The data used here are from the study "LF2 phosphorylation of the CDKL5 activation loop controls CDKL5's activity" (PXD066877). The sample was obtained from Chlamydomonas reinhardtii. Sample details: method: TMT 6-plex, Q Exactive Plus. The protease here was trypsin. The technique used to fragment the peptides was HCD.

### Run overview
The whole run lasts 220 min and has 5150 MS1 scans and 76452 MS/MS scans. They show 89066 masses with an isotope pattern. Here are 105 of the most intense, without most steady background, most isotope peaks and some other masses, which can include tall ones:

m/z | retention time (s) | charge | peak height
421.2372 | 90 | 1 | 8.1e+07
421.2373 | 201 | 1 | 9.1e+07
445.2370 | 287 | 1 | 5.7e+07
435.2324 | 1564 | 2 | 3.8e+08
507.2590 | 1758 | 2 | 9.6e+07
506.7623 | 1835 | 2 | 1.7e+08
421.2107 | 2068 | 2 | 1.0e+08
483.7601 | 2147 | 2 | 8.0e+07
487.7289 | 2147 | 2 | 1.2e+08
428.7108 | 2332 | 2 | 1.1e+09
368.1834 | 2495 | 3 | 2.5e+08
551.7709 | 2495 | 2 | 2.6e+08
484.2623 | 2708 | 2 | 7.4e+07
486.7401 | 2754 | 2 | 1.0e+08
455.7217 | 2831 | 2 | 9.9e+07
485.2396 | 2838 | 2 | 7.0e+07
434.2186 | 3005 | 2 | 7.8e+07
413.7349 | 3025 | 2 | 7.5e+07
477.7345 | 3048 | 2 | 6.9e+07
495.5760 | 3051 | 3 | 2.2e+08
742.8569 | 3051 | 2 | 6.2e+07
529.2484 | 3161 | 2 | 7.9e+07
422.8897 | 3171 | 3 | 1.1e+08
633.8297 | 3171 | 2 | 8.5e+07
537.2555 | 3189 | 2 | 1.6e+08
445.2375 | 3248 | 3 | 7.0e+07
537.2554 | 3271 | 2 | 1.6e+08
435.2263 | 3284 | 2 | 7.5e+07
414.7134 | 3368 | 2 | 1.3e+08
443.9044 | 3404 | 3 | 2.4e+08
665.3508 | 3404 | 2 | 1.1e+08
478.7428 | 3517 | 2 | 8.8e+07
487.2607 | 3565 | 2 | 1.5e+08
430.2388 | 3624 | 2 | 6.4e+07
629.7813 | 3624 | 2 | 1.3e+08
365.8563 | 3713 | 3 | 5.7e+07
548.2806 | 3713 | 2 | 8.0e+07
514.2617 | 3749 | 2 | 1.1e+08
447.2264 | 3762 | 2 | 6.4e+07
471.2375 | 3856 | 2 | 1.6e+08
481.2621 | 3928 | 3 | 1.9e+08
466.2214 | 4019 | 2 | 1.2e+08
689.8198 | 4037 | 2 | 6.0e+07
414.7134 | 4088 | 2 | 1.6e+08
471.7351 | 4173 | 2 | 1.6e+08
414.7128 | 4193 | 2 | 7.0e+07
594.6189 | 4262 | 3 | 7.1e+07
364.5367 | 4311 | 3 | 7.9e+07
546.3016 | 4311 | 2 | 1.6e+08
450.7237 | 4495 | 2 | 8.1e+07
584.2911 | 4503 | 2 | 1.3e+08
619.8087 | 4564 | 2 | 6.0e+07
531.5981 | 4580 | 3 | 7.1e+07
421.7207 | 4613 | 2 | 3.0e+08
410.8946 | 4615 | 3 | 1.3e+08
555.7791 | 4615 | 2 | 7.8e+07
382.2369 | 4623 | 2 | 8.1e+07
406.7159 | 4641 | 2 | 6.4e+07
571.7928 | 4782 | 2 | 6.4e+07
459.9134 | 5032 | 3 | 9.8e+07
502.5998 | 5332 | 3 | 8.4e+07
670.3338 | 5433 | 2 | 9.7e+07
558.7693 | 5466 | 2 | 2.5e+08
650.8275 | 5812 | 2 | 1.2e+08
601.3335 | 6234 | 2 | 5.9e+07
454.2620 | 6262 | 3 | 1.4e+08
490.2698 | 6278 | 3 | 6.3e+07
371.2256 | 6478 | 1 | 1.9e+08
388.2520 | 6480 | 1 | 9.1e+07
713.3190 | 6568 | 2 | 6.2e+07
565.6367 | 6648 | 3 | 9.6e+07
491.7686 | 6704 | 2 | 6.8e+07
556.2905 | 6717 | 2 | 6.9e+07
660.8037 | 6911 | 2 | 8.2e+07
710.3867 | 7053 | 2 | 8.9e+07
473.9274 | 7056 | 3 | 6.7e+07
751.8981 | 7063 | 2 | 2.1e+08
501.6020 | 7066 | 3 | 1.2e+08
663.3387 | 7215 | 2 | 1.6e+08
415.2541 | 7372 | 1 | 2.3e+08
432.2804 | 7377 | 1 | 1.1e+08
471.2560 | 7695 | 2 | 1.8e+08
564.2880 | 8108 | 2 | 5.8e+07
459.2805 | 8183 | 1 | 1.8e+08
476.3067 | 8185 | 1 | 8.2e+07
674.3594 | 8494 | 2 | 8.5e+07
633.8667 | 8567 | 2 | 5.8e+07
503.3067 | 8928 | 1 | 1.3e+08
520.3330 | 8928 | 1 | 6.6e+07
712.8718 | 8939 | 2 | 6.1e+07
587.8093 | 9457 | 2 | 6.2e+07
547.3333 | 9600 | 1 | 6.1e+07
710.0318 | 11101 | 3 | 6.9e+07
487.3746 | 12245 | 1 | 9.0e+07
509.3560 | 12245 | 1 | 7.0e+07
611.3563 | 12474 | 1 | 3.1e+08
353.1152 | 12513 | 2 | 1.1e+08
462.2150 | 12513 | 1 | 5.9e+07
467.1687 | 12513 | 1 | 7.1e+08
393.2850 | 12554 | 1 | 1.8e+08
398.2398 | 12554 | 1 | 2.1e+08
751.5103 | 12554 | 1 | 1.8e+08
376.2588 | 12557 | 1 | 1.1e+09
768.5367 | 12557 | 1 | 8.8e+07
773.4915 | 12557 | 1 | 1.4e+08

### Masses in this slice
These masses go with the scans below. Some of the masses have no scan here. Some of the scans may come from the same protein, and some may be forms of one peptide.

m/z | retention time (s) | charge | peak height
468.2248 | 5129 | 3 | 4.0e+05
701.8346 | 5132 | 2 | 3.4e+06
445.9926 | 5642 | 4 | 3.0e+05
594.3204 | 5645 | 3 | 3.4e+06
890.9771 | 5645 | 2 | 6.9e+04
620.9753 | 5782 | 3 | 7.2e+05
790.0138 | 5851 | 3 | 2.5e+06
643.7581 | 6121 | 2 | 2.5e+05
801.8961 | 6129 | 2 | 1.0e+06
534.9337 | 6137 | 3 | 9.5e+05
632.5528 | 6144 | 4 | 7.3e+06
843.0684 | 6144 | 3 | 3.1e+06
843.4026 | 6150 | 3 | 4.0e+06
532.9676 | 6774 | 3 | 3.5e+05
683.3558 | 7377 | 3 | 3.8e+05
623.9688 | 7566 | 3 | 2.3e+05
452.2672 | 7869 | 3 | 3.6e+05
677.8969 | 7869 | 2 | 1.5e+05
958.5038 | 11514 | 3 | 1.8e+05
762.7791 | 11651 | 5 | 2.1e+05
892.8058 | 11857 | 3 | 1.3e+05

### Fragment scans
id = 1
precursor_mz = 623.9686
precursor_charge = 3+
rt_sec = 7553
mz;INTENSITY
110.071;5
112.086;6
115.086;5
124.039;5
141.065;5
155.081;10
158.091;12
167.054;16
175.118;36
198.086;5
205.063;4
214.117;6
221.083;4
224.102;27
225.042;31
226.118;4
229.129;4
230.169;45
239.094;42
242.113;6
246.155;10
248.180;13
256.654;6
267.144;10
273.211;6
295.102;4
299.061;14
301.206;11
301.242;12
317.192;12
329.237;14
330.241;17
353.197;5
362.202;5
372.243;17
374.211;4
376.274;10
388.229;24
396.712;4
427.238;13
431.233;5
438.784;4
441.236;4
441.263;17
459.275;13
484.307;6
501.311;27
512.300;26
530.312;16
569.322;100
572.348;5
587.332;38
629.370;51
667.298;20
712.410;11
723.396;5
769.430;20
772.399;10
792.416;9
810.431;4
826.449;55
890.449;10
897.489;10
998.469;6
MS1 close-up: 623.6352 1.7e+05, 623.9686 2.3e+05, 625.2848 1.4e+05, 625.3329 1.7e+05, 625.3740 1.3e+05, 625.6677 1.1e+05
Possible identities: {"[TMT6plex]-AAS[Phospho]AGPGSAGGM[Oxidation]GALAAAR picked at isotope +1": "60%", "[TMT6plex]-AASAGPGS[Phospho]AGGM[Oxidation]GALAAAR picked at isotope +1": "40%"}
The doubt is over which residue is modified.
Protein: MYND-type domain-containing protein (CHLRE_02g087000v5, A0A2K3E0Z5)
Matched peaks (best match):
112.086	immonium R-NH3
155.081	int GP
158.091	y1-NH3
175.118	y1
205.063	int GM[Oxidation]
214.117	int AAA
224.102	int PGS-H2O
226.118	int AGP
229.129	y2-NH3
230.169	whole tag
242.113	int PGS
246.155	y2
273.211	a1
301.206	b1
317.192	y3
372.243	b2
388.229	y4
441.263	b3-H3PO4
501.311	y5
512.300	b4-H3PO4
569.322	b5-H3PO4
572.348	y6
629.370	y7
667.298	b5
712.410	y8-CH4SO
723.396	b7-H3PO4
769.430	y9-CH4SO
810.431	b8-H3PO4
826.449	y10-CH4SO
890.449	y10
897.489	y11-CH4SO

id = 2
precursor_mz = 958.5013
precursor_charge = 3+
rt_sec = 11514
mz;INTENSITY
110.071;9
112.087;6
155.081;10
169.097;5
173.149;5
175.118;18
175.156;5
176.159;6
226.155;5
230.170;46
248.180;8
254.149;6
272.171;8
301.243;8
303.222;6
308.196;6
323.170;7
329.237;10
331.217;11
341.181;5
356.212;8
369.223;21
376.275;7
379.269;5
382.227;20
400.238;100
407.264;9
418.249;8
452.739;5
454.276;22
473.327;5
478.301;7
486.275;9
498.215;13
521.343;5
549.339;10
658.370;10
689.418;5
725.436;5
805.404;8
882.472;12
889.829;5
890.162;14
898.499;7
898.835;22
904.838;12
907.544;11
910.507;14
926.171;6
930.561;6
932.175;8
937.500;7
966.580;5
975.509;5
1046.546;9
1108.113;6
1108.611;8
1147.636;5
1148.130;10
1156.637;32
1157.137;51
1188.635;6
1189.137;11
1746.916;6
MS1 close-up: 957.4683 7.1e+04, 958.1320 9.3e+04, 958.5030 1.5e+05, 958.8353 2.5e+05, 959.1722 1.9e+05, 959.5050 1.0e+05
Possible identities: {"[TMT6plex]-TS[Phospho]PPLVAAPGVSVGSGTDLVSM[Oxidation]RPPR": "90%"}
Protein: MYND-type domain-containing protein (CHLRE_02g087000v5, A0A2K3E0Z5)
Matched peaks:
112.087	immonium R-NH3
175.118	y1
230.170	whole tag
254.149	int PGV
272.171	y2
303.222	a1
308.196	int PPL
331.217	b1
341.181	int PGVS
369.223	y3
400.238	b2-H3PO4
407.264	int PPLV
454.276	y8-CH4SO 2+
478.301	int PPLVA
486.275	y8 2+
498.215	b2
549.339	int PPLVAA
805.404	b5
907.544	y8-CH4SO
975.509	b7
1046.546	b8
1156.637	y24-CH4SO 2+
1157.137	y24-CH4SO 2+ 13C
1188.635	y24 2+
1189.137	y24 2+ 13C

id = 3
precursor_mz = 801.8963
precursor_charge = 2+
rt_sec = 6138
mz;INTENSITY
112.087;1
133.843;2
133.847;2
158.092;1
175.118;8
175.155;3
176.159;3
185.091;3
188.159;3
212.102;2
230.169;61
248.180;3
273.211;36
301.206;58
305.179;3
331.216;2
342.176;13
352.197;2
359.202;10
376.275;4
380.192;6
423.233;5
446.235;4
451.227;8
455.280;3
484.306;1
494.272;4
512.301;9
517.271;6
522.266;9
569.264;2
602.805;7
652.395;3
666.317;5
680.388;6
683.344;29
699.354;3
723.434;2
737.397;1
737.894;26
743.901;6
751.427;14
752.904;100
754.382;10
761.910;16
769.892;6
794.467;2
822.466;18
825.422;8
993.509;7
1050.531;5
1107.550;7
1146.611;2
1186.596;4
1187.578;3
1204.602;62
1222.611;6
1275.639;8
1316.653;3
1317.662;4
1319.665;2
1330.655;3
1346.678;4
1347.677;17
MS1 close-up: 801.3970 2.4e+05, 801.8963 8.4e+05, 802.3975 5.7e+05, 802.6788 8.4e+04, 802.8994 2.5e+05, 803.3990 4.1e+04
Possible identities: {"[TMT6plex]-APGGPAAAPS[Phospho]ASPSR": "98%"}
Protein: MYND-type domain-containing protein (CHLRE_02g087000v5, A0A2K3E0Z5)
Matched peaks:
112.087	immonium R-NH3
158.092	y1-NH3
175.118	y1
185.091	int SP
212.102	int PGG
230.169	whole tag
273.211	a1
301.206	b1
342.176	y3-NH3
359.202	y3
380.192	int PGGPA
446.235	y4
451.227	int PGGPAA
455.280	b3
484.306	a4
512.301	b4
517.271	y5
602.805	y14-H3PO4 2+
652.395	a6
680.388	b6
683.344	y7-H3PO4
723.434	a7
751.427	b7
752.904	p-H3PO4 2+
754.382	y8-H3PO4
794.467	a8
822.466	b8
825.422	y9-H3PO4
993.509	y11-H3PO4
1050.531	y12-H3PO4
1107.550	y13-H3PO4
1146.611	b12-H3PO4
1204.602	y14-H3PO4

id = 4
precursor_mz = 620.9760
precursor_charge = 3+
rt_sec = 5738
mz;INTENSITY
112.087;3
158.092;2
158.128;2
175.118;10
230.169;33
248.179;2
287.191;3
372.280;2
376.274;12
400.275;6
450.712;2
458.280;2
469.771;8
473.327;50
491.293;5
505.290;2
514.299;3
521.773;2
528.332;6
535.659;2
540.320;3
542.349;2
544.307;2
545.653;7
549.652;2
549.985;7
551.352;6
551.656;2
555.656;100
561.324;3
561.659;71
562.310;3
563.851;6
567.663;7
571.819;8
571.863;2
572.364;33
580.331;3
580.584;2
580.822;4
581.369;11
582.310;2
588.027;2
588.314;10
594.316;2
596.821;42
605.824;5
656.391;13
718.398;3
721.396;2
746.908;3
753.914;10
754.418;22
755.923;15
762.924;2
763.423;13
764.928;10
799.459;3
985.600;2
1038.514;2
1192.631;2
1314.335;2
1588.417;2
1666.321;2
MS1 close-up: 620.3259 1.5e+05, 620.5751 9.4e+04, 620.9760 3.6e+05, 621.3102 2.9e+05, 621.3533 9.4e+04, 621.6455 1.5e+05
Possible identities: {"[TMT6plex]-GLQQGS[Phospho]RANS[Phospho]PK[TMT6plex]": "99%"}
Protein: EF-hand domain-containing protein (CHLRE_12g509350v5, A0A2K3D2Q7)
Matched peaks:
112.087	immonium R-NH3
230.169	whole tag
287.191	b1
372.280	a2
376.274	y1
400.275	b2
469.771	b7-H3PO4 2+
473.327	y2
505.290	b8-H3PO4 2+
528.332	b3
542.349	y3-H3PO4
562.310	b9-H3PO4 2+
588.314	p-H3PO4 3+
656.391	b4

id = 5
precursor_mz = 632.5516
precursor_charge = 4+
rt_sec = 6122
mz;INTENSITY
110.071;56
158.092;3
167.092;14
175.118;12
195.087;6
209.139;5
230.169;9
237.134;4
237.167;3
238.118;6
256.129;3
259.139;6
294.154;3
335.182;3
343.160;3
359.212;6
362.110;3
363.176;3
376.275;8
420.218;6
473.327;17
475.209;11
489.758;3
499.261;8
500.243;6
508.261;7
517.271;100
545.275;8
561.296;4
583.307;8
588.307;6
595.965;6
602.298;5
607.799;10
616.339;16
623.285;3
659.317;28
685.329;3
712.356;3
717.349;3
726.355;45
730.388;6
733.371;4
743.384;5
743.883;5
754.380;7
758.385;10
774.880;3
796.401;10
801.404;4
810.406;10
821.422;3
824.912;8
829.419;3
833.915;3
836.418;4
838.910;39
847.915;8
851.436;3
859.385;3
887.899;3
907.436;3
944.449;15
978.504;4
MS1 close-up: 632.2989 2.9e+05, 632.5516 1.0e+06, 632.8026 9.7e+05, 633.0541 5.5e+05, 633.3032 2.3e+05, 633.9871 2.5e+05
Possible identities: {"[TMT6plex]-EGEGGVADGGRPGT[Phospho]PAGHVPSASR": "99%"}
Protein: MYND-type domain-containing protein (CHLRE_02g087000v5, A0A2K3E0Z5)
Matched peaks:
110.071	immonium H
158.092	y1-NH3
167.092	int GH-CO
175.118	y1
195.087	int GH
209.139	int HV-CO
230.169	whole tag
237.134	int HV
238.118	int PSA-H2O
256.129	int PSA
259.139	y5 2+
294.154	int GHV
343.160	int EGGV
359.212	b1
363.176	int PAGH
420.218	y4
489.758	y10 2+
499.261	y5-H2O
500.243	y5-NH3
517.271	y5
545.275	b3
602.298	b4
607.799	b11 2+
616.339	y6
659.317	b5
726.355	b14-H3PO4 2+
730.388	a6
743.384	y16-H3PO4 2+
743.883	y16-H3PO4 2+ 13C
758.385	b6
774.880	b15-H3PO4 2+
829.419	b7
836.418	y18-H3PO4 2+
838.910	b17-H3PO4 2+
859.385	b16 2+
887.899	b17 2+
907.436	b18-H3PO4 2+
944.449	b8
978.504	y10

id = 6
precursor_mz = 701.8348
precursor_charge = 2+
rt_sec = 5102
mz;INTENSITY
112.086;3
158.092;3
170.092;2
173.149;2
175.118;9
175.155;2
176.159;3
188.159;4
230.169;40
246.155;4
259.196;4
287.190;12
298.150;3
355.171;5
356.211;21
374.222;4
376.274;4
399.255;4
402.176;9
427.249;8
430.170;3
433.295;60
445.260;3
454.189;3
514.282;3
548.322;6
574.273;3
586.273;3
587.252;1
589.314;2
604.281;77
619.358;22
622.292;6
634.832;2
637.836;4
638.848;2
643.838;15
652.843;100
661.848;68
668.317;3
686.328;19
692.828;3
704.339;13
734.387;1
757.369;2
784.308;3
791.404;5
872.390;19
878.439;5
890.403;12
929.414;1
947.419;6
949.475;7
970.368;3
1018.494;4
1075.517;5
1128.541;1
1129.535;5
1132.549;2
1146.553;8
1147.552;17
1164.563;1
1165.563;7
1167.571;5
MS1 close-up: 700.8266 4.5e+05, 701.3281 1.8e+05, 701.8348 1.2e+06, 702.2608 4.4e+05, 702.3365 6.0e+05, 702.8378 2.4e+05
Possible identities: {"[TMT6plex]-GS[Phospho]ASGDADGK[TMT6plex]": "98%"}
Protein: MYND-type domain-containing protein (CHLRE_02g087000v5, A0A2K3E0Z5)
Matched peaks:
230.169	whole tag
259.196	a1
287.190	b1
356.211	b2-H3PO4
376.274	y1
427.249	b3-H3PO4
433.295	y2
454.189	b2
514.282	b4-H3PO4
548.322	y3
619.358	y4
652.843	p-H3PO4 2+
686.328	b6-H3PO4
692.828	p-H2O 2+
734.387	y5
757.369	b7-H3PO4
784.308	b6
791.404	y6
872.390	b8-H3PO4
878.439	y7
929.414	b9-H3PO4
949.475	y8
970.368	b8
1018.494	y9-H3PO4

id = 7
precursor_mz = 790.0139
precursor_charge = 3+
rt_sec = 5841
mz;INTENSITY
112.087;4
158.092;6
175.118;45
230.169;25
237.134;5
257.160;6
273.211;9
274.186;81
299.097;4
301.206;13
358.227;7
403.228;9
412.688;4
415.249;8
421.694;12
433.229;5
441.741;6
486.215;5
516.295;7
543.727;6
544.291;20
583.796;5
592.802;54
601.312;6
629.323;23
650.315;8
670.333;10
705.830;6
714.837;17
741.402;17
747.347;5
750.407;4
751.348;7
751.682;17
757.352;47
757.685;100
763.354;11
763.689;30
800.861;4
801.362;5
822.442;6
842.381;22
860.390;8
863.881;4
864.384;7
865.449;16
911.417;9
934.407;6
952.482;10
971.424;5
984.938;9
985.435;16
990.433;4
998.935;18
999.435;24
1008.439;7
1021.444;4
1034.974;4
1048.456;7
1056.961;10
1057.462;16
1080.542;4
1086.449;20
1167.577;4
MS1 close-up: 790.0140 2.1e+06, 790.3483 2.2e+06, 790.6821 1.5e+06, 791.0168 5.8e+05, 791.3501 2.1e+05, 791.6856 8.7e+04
Possible identities: {"[TMT6plex]-AGGEGS[Phospho]GDEDSGASPRPEEVR": "99%"}
Protein: MYND-type domain-containing protein (CHLRE_02g087000v5, A0A2K3E0Z5)
Matched peaks:
112.087	immonium R-NH3
158.092	y1-NH3
175.118	y1
230.169	whole tag
257.160	y2-NH3
273.211	a1
274.186	y2
301.206	b1
358.227	b2
403.228	y3
415.249	b3
433.229	y7-NH3 2+
441.741	y7 2+
516.295	a4
544.291	b4
583.796	y11-H2O 2+
592.802	y11 2+
601.312	b5
629.323	y5
650.315	y12 2+
670.333	b6-H3PO4
705.830	y13-H2O 2+
714.837	y13 2+
757.352	p-H3PO4 3+
757.685	p-H3PO4 3+ 13C
800.861	y15 2+
801.362	y15 2+ 13C
842.381	b8-H3PO4
863.881	y17-H3PO4 2+
864.384	y17-H3PO4 2+ 13C
865.449	y7-NH3
934.407	b18-H3PO4 2+
952.482	y8-NH3
971.424	b9-H3PO4
998.935	b19-H3PO4 2+
999.435	b19-H3PO4 2+ 13C
1080.542	y10-NH3
1086.449	b10-H3PO4
1167.577	y11-NH3

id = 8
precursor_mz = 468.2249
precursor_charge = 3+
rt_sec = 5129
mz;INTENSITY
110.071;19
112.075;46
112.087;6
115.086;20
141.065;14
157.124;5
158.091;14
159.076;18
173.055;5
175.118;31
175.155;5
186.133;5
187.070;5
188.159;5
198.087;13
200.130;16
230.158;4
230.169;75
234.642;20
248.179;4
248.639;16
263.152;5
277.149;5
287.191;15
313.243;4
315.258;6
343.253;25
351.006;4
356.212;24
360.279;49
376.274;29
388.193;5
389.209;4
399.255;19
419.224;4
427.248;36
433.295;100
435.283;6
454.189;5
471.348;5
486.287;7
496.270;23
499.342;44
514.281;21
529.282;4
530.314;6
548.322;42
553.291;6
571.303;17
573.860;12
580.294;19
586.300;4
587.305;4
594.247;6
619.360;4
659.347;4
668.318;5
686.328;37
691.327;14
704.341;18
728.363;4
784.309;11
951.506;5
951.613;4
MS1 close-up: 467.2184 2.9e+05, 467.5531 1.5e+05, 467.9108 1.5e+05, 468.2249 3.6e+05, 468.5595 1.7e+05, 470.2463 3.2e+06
The same neutral mass as scan 6, in a different charge state and at about the same time. Recurring here: scan 6's b1, b2, b6, y1, y2, y3 and y4.
Possible identities: {"[TMT6plex]-GS[Phospho]ASGDADGK[TMT6plex]": "99%"}
Protein: MYND-type domain-containing protein (CHLRE_02g087000v5, A0A2K3E0Z5)
Matched peaks:
230.169	whole tag
287.191	b1
356.212	b2-H3PO4
376.274	y1
427.248	b3-H3PO4
433.295	y2
454.189	b2
514.281	b4-H3PO4
530.314	y3-H2O
548.322	y3
571.303	b5-H3PO4
594.247	b4-H2O
619.360	y4
686.328	b6-H3PO4
784.309	b6

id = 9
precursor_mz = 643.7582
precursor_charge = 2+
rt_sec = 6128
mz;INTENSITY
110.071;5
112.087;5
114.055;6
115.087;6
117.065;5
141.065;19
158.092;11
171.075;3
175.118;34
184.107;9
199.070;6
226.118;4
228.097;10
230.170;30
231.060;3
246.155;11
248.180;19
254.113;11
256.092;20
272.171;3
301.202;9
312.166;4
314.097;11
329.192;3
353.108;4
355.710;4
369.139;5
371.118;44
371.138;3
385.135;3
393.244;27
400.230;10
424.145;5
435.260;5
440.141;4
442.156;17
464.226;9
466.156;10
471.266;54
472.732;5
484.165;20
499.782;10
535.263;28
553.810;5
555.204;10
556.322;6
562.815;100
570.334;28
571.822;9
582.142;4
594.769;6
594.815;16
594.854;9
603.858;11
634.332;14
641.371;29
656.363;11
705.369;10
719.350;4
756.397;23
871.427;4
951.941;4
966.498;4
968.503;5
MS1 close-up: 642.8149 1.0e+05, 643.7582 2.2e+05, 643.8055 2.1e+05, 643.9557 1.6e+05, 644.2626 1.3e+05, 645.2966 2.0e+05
Possible identities: {"[Acetyl]-AGT[Phospho]DDAVAAM[Oxidation]AR": "99%"}
Protein: EF-hand domain-containing protein (CHLRE_12g509350v5, A0A2K3D2Q7)
Matched peaks:
112.087	immonium R-NH3
114.055	b1
158.092	y1-NH3
171.075	b2
175.118	y1
246.155	y2
254.113	b3-H3PO4
329.192	y3-CH4SO
369.139	b4-H3PO4
400.230	y4-CH4SO
464.226	y4
471.266	y5-CH4SO
484.165	b5-H3PO4
535.263	y5
555.204	b6-H3PO4
570.334	y6-CH4SO
582.142	b5
594.769	p-H3PO4 2+
634.332	y6
641.371	y7-CH4SO
705.369	y7
756.397	y8-CH4SO
871.427	y9-CH4SO

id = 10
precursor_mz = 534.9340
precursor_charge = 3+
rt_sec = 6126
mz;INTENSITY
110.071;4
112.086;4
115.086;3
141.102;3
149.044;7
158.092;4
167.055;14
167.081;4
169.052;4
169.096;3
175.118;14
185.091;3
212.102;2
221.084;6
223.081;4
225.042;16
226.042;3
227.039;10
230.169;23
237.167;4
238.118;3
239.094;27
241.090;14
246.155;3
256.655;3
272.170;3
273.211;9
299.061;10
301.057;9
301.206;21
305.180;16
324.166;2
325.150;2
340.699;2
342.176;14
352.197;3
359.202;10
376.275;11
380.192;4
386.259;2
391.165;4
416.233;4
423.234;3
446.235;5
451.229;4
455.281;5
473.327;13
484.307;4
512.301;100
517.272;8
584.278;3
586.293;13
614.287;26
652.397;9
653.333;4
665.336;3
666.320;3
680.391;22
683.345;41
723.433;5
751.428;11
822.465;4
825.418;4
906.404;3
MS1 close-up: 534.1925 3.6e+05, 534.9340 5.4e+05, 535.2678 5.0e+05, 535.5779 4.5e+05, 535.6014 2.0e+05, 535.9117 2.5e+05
The same neutral mass as scan 3, in a different charge state and at about the same time. Shared peaks include scan 3's b4, b6, b7, b8, y1, y3, y4 and y5.
Possible identities: {"[TMT6plex]-APGGPAAAPS[Phospho]ASPSR": "99%"}
Protein: MYND-type domain-containing protein (CHLRE_02g087000v5, A0A2K3E0Z5)
Matched peaks:
112.086	immonium R-NH3
141.102	int PA-CO
158.092	y1-NH3
167.081	int SP-H2O
169.096	int PA
175.118	y1
185.091	int SP
212.102	int PGG
230.169	whole tag
273.211	a1
301.206	b1
342.176	y3-NH3
359.202	y3
380.192	int PGGPA
391.165	y7 2+
446.235	y4
451.229	int PGGPAA
455.281	b3
484.307	a4
512.301	b4
517.272	y5
586.293	y6-H3PO4
652.397	a6
680.391	b6
683.345	y7-H3PO4
723.433	a7
751.428	b7
822.465	b8
825.418	y9-H3PO4

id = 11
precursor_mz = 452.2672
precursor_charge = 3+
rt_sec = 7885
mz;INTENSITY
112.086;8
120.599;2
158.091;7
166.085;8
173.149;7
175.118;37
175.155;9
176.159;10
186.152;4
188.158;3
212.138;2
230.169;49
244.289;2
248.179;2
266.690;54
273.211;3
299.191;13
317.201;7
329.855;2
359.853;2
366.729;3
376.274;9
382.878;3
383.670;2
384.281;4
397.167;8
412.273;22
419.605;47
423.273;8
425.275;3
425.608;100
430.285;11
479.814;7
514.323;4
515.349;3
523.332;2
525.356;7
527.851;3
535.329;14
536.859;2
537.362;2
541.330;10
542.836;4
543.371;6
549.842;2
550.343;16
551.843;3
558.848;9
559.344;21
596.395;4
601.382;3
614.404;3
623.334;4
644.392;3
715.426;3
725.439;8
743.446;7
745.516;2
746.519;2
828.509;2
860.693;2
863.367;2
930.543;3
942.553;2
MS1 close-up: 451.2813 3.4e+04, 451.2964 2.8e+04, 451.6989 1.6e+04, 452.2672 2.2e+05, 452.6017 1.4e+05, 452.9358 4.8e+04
Possible identities: {"[TMT6plex]-S[Phospho]ILAEK[TMT6plex]R": "95%"}
Protein: EF-hand domain-containing protein (CHLRE_12g509350v5, A0A2K3D2Q7)
Matched peaks:
112.086	immonium R-NH3
158.091	y1-NH3
175.118	y1
230.169	whole tag
266.690	y2 2+
366.729	y4 2+
397.167	b1
412.273	b2-H3PO4
419.605	p-H3PO4 3+
423.273	y5 2+
479.814	y6 2+
515.349	y2-NH3
525.356	b3-H3PO4
596.395	b4-H3PO4
623.334	b3
644.392	y3-NH3
715.426	y4-NH3
725.439	b5-H3PO4
828.509	y5-NH3

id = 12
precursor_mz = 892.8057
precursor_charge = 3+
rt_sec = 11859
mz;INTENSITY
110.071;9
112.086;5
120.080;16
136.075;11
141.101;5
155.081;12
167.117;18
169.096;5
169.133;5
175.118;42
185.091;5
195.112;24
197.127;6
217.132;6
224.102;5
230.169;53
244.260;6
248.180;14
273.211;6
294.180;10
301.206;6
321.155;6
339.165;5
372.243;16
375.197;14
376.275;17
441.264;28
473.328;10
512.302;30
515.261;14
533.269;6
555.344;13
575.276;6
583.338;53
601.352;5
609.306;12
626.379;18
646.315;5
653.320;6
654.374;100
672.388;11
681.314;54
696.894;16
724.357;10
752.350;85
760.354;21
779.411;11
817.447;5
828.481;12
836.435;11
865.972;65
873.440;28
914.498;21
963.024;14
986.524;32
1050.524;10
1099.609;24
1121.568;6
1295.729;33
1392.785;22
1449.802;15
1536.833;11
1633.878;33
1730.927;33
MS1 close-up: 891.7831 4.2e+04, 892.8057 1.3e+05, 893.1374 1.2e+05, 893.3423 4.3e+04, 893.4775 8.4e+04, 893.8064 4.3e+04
Possible identities: {"[TMT6plex]-AAS[Phospho]AAAPPPPSGPPVLILNAAEAER": "99%"}
Protein: MYND-type domain-containing protein (CHLRE_02g087000v5, A0A2K3E0Z5)
Matched peaks:
112.086	immonium R-NH3
141.101	int AP-CO
155.081	int GP
167.117	int PP-CO
169.096	int AP
169.133	int PV-CO
175.118	y1
185.091	int PS
195.112	int PP
197.127	int PV
230.169	whole tag
273.211	a1
294.180	int PPV
301.206	b1
339.165	int PPSG
372.243	b2
375.197	y3
441.264	b3-H3PO4
512.302	b4-H3PO4
533.269	int PPPPSG
575.276	y5
583.338	b5-H3PO4
646.315	y6
653.320	a5
654.374	b6-H3PO4
681.314	b5
696.894	y13 2+
724.357	a6
752.350	b6
760.354	y7
817.447	y16 2+
865.972	y17 2+
873.440	y8
914.498	y18 2+
963.024	y19 2+
986.524	y9
1099.609	y10
1295.729	y12
1392.785	y13
1449.802	y14
1536.833	y15
1633.878	y16
1730.927	y17

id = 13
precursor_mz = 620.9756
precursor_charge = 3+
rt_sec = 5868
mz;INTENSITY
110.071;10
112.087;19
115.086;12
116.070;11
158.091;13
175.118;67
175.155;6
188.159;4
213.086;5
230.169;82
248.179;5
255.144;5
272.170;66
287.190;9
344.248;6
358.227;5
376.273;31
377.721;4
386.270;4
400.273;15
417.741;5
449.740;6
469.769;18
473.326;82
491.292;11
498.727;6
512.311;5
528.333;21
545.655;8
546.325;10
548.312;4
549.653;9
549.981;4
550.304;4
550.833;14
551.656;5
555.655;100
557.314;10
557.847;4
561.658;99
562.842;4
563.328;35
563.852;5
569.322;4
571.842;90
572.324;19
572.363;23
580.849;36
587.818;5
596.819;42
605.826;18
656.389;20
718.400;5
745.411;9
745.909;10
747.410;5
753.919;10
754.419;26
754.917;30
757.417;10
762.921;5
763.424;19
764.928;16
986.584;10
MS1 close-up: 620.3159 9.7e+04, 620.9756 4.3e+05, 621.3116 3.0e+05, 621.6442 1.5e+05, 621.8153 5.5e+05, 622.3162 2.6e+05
Same precursor as scan 4, but 2 min later. The peaks in common include that scan's b1, b2, b3, b4, y1 and y2.
Possible identities: {"[TMT6plex]-GLQQGS[Phospho]RANS[Phospho]PK[TMT6plex]": "99%"}
Protein: EF-hand domain-containing protein (CHLRE_12g509350v5, A0A2K3D2Q7)
Matched peaks:
112.087	immonium R-NH3
230.169	whole tag
287.190	b1
376.273	y1
400.273	b2
469.769	b7-H3PO4 2+
473.326	y2
528.333	b3
656.389	b4

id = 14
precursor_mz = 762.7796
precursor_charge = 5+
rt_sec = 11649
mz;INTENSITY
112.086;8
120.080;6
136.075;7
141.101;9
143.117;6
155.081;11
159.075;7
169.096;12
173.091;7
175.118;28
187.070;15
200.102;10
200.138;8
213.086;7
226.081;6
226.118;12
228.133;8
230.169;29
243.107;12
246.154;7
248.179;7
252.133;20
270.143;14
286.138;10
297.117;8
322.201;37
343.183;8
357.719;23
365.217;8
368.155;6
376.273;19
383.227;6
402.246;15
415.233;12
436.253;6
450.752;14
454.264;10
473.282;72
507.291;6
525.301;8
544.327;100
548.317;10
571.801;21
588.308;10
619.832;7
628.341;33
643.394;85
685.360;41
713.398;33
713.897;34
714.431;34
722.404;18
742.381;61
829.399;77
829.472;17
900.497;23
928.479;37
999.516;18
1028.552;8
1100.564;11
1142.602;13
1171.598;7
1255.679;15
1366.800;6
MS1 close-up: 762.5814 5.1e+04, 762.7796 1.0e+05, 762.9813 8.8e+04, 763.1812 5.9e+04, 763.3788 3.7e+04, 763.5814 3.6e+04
Possible identities: {"[TMT6plex]-TAAAVADAQNLPAT[Phospho]LAASSSNSTSGAATAVSGPDAGVAR picked at isotope +1": "15%", "[TMT6plex]-TAAAVADAQNLPATLAAS[Phospho]SSNSTSGAATAVSGPDAGVAR picked at isotope +1": "15%", "[TMT6plex]-TAAAVADAQNLPATLAASS[Phospho]SNSTSGAATAVSGPDAGVAR picked at isotope +1": "15%", "[TMT6plex]-TAAAVADAQNLPATLAASSS[Phospho]NSTSGAATAVSGPDAGVAR picked at isotope +1": "15%"}
The doubt is over which residue is modified.
Protein: MYND-type domain-containing protein (CHLRE_02g087000v5, A0A2K3E0Z5), if the peptide is right
Matched peaks (best match):
112.086	immonium R-NH3
141.101	int PA-CO
155.081	int GP
159.075	int AS
169.096	int PA
173.091	int AT
175.118	y1
187.070	int AD
200.102	int AQ
200.138	int NL-CO
213.086	int PD
228.133	int NL
230.169	whole tag
243.107	int QN
246.154	y2
286.138	int VAD
343.183	y7 2+
402.246	y4
473.282	y5
544.327	b4
588.308	y6
643.394	b5
685.360	y7
714.431	b6
742.381	y8
900.497	b8
928.479	y10
999.516	y11
1028.552	b9
1100.564	y12
1142.602	b10
1171.598	y13
1255.679	b11

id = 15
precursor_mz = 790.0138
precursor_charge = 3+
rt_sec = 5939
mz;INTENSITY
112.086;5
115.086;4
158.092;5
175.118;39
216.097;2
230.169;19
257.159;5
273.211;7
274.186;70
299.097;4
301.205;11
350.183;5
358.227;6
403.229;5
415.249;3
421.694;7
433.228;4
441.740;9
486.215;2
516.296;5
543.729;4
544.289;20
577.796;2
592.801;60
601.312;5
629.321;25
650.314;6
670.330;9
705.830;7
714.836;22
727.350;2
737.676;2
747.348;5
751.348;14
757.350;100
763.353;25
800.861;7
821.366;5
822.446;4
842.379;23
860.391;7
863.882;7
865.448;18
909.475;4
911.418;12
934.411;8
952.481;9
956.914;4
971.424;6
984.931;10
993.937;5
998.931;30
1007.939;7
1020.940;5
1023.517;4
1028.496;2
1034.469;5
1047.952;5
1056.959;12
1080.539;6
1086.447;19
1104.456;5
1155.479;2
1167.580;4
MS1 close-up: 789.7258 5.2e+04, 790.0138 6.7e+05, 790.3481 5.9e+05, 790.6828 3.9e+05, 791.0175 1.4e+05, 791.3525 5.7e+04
Same precursor as scan 7, but 2 min later. Shared peaks include scan 7's y2, y3, y5, y7 2+, y11 2+, y12 2+, y13 2+ and y15 2+.
Possible identities: {"[TMT6plex]-AGGEGS[Phospho]GDEDSGASPRPEEVR": "99%"}
Protein: MYND-type domain-containing protein (CHLRE_02g087000v5, A0A2K3E0Z5)
Matched peaks:
112.086	immonium R-NH3
158.092	y1-NH3
175.118	y1
216.097	int SGA
230.169	whole tag
257.159	y2-NH3
273.211	a1
274.186	y2
301.205	b1
358.227	b2
403.229	y3
415.249	b3
433.228	y7-NH3 2+
441.740	y7 2+
516.296	a4
544.289	b4
592.801	y11 2+
601.312	b5
629.321	y5
650.314	y12 2+
670.330	b6-H3PO4
705.830	y13-H2O 2+
714.836	y13 2+
727.350	b7-H3PO4
757.350	p-H3PO4 3+
800.861	y15 2+
821.366	b16-H3PO4 2+
842.379	b8-H3PO4
863.882	y17-H3PO4 2+
865.448	y7-NH3
934.411	b18-H3PO4 2+
952.481	y8-NH3
956.914	y19-H3PO4 2+
971.424	b9-H3PO4
998.931	b19-H3PO4 2+
1023.517	y9-NH3
1080.539	y10-NH3
1086.447	b10-H3PO4
1167.580	y11-NH3

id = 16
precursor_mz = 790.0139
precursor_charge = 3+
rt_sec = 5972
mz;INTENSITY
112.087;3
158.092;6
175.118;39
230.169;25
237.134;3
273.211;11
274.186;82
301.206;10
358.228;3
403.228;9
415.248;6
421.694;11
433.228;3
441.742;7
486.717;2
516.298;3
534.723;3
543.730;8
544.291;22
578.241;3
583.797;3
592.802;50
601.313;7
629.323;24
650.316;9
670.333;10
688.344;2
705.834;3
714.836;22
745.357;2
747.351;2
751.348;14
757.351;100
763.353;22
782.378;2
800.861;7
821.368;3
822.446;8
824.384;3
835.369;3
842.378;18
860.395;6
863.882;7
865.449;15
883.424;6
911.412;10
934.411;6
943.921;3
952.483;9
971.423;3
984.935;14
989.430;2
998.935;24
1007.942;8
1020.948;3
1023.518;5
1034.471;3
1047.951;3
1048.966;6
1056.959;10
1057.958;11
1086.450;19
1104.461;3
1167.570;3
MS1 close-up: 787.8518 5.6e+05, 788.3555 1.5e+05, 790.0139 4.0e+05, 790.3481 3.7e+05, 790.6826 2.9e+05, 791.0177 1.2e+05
The same precursor as scan 7, but 2 min later. Shared peaks include scan 7's y2, y3, y5, y7 2+, y11 2+, y12 2+, y13 2+ and y15 2+.
Possible identities: {"[TMT6plex]-AGGEGS[Phospho]GDEDSGASPRPEEVR": "99%"}
Protein: MYND-type domain-containing protein (CHLRE_02g087000v5, A0A2K3E0Z5)
Matched peaks:
112.087	immonium R-NH3
158.092	y1-NH3
175.118	y1
230.169	whole tag
273.211	a1
274.186	y2
301.206	b1
358.228	b2
403.228	y3
415.248	b3
433.228	y7-NH3 2+
441.742	y7 2+
516.298	a4
544.291	b4
583.797	y11-H2O 2+
592.802	y11 2+
601.313	b5
629.323	y5
650.316	y12 2+
670.333	b6-H3PO4
705.834	y13-H2O 2+
714.836	y13 2+
757.351	p-H3PO4 3+
800.861	y15 2+
821.368	b16-H3PO4 2+
835.369	y16-H3PO4 2+
842.378	b8-H3PO4
863.882	y17-H3PO4 2+
865.449	y7-NH3
934.411	b18-H3PO4 2+
952.483	y8-NH3
971.423	b9-H3PO4
998.935	b19-H3PO4 2+
1023.518	y9-NH3
1086.450	b10-H3PO4
1167.570	y11-NH3

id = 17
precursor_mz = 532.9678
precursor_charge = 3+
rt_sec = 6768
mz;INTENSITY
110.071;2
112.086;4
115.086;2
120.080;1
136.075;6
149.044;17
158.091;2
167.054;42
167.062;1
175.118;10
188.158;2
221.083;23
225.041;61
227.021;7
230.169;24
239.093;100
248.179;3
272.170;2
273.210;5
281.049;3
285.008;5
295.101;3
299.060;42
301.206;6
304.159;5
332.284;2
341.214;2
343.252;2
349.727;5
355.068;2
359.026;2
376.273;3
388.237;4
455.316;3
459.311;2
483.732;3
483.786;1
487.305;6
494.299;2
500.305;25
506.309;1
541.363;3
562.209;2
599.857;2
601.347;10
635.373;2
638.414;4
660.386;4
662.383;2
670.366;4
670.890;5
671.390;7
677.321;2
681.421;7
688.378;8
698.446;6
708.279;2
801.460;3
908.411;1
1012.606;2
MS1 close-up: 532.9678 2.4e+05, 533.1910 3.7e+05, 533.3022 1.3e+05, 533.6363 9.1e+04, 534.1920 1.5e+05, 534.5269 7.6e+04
Possible identities: {"[TMT6plex]-ASVNSLPK[TMT6plex]S[Phospho]R": "99%"}
Protein: non-specific serine/threonine protein kinase (snrk2.1, A8KS37)
Matched peaks:
112.086	immonium R-NH3
158.091	y1-NH3
175.118	y1
230.169	whole tag
273.210	a1
301.206	b1
349.727	y4-H3PO4 2+
388.237	b2
459.311	a3
487.305	b3
500.305	p-H3PO4 3+
599.857	y9-H3PO4 2+
601.347	b4
660.386	a5
670.366	b5-H2O
688.378	b5
698.446	y4-H3PO4
801.460	b6
1012.606	y7-H3PO4

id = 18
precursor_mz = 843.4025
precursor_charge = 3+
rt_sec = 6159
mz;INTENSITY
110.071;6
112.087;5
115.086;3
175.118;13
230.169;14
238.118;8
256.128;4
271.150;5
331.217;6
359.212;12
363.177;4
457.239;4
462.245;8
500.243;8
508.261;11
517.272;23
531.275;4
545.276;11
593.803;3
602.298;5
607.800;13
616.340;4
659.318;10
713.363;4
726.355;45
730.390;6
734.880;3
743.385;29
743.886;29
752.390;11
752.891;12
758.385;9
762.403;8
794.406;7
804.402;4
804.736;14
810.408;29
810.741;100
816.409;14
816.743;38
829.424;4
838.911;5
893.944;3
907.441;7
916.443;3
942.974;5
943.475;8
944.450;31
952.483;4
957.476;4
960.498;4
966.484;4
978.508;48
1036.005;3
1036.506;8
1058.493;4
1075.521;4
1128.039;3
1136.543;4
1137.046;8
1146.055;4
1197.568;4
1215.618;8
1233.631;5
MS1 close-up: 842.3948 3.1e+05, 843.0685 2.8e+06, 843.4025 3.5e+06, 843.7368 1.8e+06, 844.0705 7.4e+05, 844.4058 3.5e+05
Possible identities: {"[TMT6plex]-EGEGGVADGGRPGT[Phospho]PAGHVPSASR picked at isotope +1": "99%"}
Protein: MYND-type domain-containing protein (CHLRE_02g087000v5, A0A2K3E0Z5)
Matched peaks:
110.071	immonium H
112.087	immonium R-NH3
175.118	y1
230.169	whole tag
238.118	int PSA-H2O
256.128	int PSA
271.150	int GGR
331.217	a1
359.212	b1
363.177	int PAGH
462.245	int PAGHV
500.243	y5-NH3
517.272	y5
531.275	y11-H3PO4 2+
545.276	b3
602.298	b4
607.800	b11 2+
616.340	y6
659.318	b5
726.355	b14-H3PO4 2+
730.390	a6
743.385	y16-H3PO4 2+
743.886	y16-H3PO4 2+ 13C
758.385	b6
829.424	b7
838.911	b17-H3PO4 2+
907.441	b18-H3PO4 2+
942.974	y21-H3PO4 2+
943.475	y21-H3PO4 2+ 13C
944.450	b8
960.498	y10-H2O
978.508	y10
1036.005	y23-H3PO4 2+
1036.506	y23-H3PO4 2+ 13C
1058.493	b10
1197.568	b11-NH3
1215.618	y13-H3PO4

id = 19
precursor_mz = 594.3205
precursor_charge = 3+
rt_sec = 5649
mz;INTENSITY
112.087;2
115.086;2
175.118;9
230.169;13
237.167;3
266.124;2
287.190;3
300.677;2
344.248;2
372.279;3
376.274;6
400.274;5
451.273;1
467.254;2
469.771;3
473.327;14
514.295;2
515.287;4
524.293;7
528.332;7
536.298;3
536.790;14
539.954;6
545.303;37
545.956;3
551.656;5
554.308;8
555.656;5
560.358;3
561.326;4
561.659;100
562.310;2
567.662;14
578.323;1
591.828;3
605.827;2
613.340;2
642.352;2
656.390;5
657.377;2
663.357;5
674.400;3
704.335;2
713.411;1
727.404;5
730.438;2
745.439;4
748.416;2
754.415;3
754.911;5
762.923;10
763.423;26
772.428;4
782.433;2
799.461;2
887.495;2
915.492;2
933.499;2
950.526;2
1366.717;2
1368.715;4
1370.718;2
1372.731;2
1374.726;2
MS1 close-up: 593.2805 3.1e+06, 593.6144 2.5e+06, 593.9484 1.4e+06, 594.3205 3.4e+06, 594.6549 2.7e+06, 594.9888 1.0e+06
Against scan 13, the neutral mass is about 79.97 Da lighter. The peaks in common include scan 13's b1, b2, b3, b4, y1 and y2.
Possible identities: {"[TMT6plex]-GLQQGS[Phospho]RANSPK[TMT6plex]": "99%"}
Protein: EF-hand domain-containing protein (CHLRE_12g509350v5, A0A2K3D2Q7)
Matched peaks:
112.087	immonium R-NH3
230.169	whole tag
237.167	y2 2+
287.190	b1
372.279	a2
376.274	y1
400.274	b2
451.273	y6 2+
469.771	b7-H3PO4 2+
473.327	y2
514.295	y8-H3PO4 2+
528.332	b3
560.358	y3
561.659	p-H3PO4 3+
562.310	b9-H3PO4 2+
578.323	y9-H3PO4 2+
605.827	b10-H3PO4 2+
642.352	y10-H3PO4 2+
656.390	b4
657.377	y4-NH3
674.400	y4
713.411	b5
745.439	y5
782.433	b6-H3PO4

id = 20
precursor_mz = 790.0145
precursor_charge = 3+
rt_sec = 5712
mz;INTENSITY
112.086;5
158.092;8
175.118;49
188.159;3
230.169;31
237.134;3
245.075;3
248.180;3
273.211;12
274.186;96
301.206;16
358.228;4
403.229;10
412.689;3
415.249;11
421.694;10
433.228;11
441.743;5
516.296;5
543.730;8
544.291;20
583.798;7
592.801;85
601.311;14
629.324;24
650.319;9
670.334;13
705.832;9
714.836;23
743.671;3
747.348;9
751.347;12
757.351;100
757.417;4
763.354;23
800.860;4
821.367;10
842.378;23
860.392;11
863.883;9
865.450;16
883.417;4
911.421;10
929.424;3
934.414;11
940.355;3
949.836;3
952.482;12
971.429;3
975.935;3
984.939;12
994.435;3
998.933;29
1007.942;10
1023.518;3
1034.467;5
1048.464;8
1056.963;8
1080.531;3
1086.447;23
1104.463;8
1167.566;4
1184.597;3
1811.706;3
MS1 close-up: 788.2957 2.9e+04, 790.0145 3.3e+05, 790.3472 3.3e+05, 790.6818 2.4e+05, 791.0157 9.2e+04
The same precursor as scan 7, but 2 min earlier. Recurring here: that scan's y2, y3, y5, y7 2+, y11 2+, y12 2+, y13 2+ and y15 2+.
Possible identities: {"[TMT6plex]-AGGEGS[Phospho]GDEDSGASPRPEEVR": "99%"}
Protein: MYND-type domain-containing protein (CHLRE_02g087000v5, A0A2K3E0Z5)
Matched peaks:
112.086	immonium R-NH3
158.092	y1-NH3
175.118	y1
230.169	whole tag
245.075	int DE
273.211	a1
274.186	y2
301.206	b1
358.228	b2
403.229	y3
415.249	b3
433.228	y7-NH3 2+
441.743	y7 2+
516.296	a4
544.291	b4
583.798	y11-H2O 2+
592.801	y11 2+
601.311	b5
629.324	y5
650.319	y12 2+
670.334	b6-H3PO4
705.832	y13-H2O 2+
714.836	y13 2+
757.351	p-H3PO4 3+
800.860	y15 2+
821.367	b16-H3PO4 2+
842.378	b8-H3PO4
863.883	y17-H3PO4 2+
865.450	y7-NH3
934.414	b18-H3PO4 2+
940.355	b8
952.482	y8-NH3
971.429	b9-H3PO4
998.933	b19-H3PO4 2+
1023.518	y9-NH3
1048.464	b20-H3PO4 2+
1080.531	y10-NH3
1086.447	b10-H3PO4
1167.566	y11-NH3
1184.597	y11

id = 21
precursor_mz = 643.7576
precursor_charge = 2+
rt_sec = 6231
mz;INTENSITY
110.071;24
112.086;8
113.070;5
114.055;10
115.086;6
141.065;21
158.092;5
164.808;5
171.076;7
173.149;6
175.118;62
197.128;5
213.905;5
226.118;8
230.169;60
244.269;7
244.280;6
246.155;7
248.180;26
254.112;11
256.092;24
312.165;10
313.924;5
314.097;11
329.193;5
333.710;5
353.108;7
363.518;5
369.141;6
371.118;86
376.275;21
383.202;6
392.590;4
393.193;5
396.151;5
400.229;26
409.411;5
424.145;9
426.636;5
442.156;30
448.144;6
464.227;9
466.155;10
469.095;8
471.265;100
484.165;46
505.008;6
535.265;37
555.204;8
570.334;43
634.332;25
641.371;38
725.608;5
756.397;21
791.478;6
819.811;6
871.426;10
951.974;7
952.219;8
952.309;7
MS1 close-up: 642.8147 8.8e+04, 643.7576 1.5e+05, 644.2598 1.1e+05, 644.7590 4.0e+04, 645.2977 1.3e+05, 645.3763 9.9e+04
Same precursor as scan 9, but 2 min later. Recurring here: that scan's b1, b2, y1, y2, y4, y5 and y6.
Possible identities: {"[Acetyl]-AGT[Phospho]DDAVAAM[Oxidation]AR": "99%"}
Protein: EF-hand domain-containing protein (CHLRE_12g509350v5, A0A2K3D2Q7)
Matched peaks:
112.086	immonium R-NH3
114.055	b1
158.092	y1-NH3
171.076	b2
175.118	y1
246.155	y2
254.112	b3-H3PO4
329.193	y3-CH4SO
369.141	b4-H3PO4
393.193	y3
400.229	y4-CH4SO
464.227	y4
469.095	int GT[Phospho]DD
471.265	y5-CH4SO
484.165	b5-H3PO4
535.265	y5
555.204	b6-H3PO4
570.334	y6-CH4SO
634.332	y6
641.371	y7-CH4SO
756.397	y8-CH4SO
871.426	y9-CH4SO

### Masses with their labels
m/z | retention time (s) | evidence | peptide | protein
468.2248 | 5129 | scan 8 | [TMT6plex]-GS[Phospho]ASGDADGK[TMT6plex] | MYND-type domain-containing protein (A0A2K3E0Z5)
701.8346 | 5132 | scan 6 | [TMT6plex]-GS[Phospho]ASGDADGK[TMT6plex] | MYND-type domain-containing protein (A0A2K3E0Z5)
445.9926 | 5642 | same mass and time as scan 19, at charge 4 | [TMT6plex]-GLQQGS[Phospho]RANSPK[TMT6plex] | EF-hand domain-containing protein (A0A2K3D2Q7)
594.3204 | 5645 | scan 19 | [TMT6plex]-GLQQGS[Phospho]RANSPK[TMT6plex] | EF-hand domain-containing protein (A0A2K3D2Q7)
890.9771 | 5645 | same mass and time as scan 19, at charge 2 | [TMT6plex]-GLQQGS[Phospho]RANSPK[TMT6plex] | EF-hand domain-containing protein (A0A2K3D2Q7)
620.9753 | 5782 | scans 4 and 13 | [TMT6plex]-GLQQGS[Phospho]RANS[Phospho]PK[TMT6plex] | EF-hand domain-containing protein (A0A2K3D2Q7)
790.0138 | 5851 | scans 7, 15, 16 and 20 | [TMT6plex]-AGGEGS[Phospho]GDEDSGASPRPEEVR | MYND-type domain-containing protein (A0A2K3E0Z5)
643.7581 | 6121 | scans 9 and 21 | [Acetyl]-AGT[Phospho]DDAVAAM[Oxidation]AR | EF-hand domain-containing protein (A0A2K3D2Q7)
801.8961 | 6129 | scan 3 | [TMT6plex]-APGGPAAAPS[Phospho]ASPSR | MYND-type domain-containing protein (A0A2K3E0Z5)
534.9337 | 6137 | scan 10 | [TMT6plex]-APGGPAAAPS[Phospho]ASPSR | MYND-type domain-containing protein (A0A2K3E0Z5)
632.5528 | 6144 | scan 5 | [TMT6plex]-EGEGGVADGGRPGT[Phospho]PAGHVPSASR | MYND-type domain-containing protein (A0A2K3E0Z5)
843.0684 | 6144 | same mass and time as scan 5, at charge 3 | [TMT6plex]-EGEGGVADGGRPGT[Phospho]PAGHVPSASR | MYND-type domain-containing protein (A0A2K3E0Z5)
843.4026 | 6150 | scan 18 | [TMT6plex]-EGEGGVADGGRPGT[Phospho]PAGHVPSASR picked at isotope +1 | MYND-type domain-containing protein (A0A2K3E0Z5)
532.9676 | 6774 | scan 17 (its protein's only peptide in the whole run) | [TMT6plex]-ASVNSLPK[TMT6plex]S[Phospho]R | snrk2.1 (rests on one peptide)
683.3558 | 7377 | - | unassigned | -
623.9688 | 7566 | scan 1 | [TMT6plex]-AAS[Phospho]AGPGSAGGM[Oxidation]GALAAAR picked at isotope +1 (site uncertain) | MYND-type domain-containing protein (A0A2K3E0Z5)
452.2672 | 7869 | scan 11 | [TMT6plex]-S[Phospho]ILAEK[TMT6plex]R | EF-hand domain-containing protein (A0A2K3D2Q7)
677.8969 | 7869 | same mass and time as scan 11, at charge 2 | [TMT6plex]-S[Phospho]ILAEK[TMT6plex]R | EF-hand domain-containing protein (A0A2K3D2Q7)
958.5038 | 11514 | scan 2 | [TMT6plex]-TS[Phospho]PPLVAAPGVSVGSGTDLVSM[Oxidation]RPPR | MYND-type domain-containing protein (A0A2K3E0Z5)
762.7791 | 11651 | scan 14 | [TMT6plex]-TAAAVADAQNLPAT[Phospho]LAASSSNSTSGAATAVSGPDAGVAR picked at isotope +1 (only a guess) | MYND-type domain-containing protein (A0A2K3E0Z5), if the peptide is right
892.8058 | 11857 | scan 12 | [TMT6plex]-AAS[Phospho]AAAPPPPSGPPVLILNAAEAER | MYND-type domain-containing protein (A0A2K3E0Z5)

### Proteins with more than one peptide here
- Scans 1, 2, 3, 5, 6, 7, 8, 10, 12, 15, 16, 18 and 20: 7 peptides of MYND-type domain-containing protein (CHLRE_02g087000v5, A0A2K3E0Z5). These scans cover residues 113-127, 373-393, 895-913, 1048-1071, 1469-1478, 2063-2087 and 2209-2234 of its 2242 residues. Scan 14 may belong here too.
- Scans 4, 9, 11, 13, 19 and 21: 3 peptides of EF-hand domain-containing protein (CHLRE_12g509350v5, A0A2K3D2Q7). These scans cover residues 2-20 and 236-247 of its 366 residues.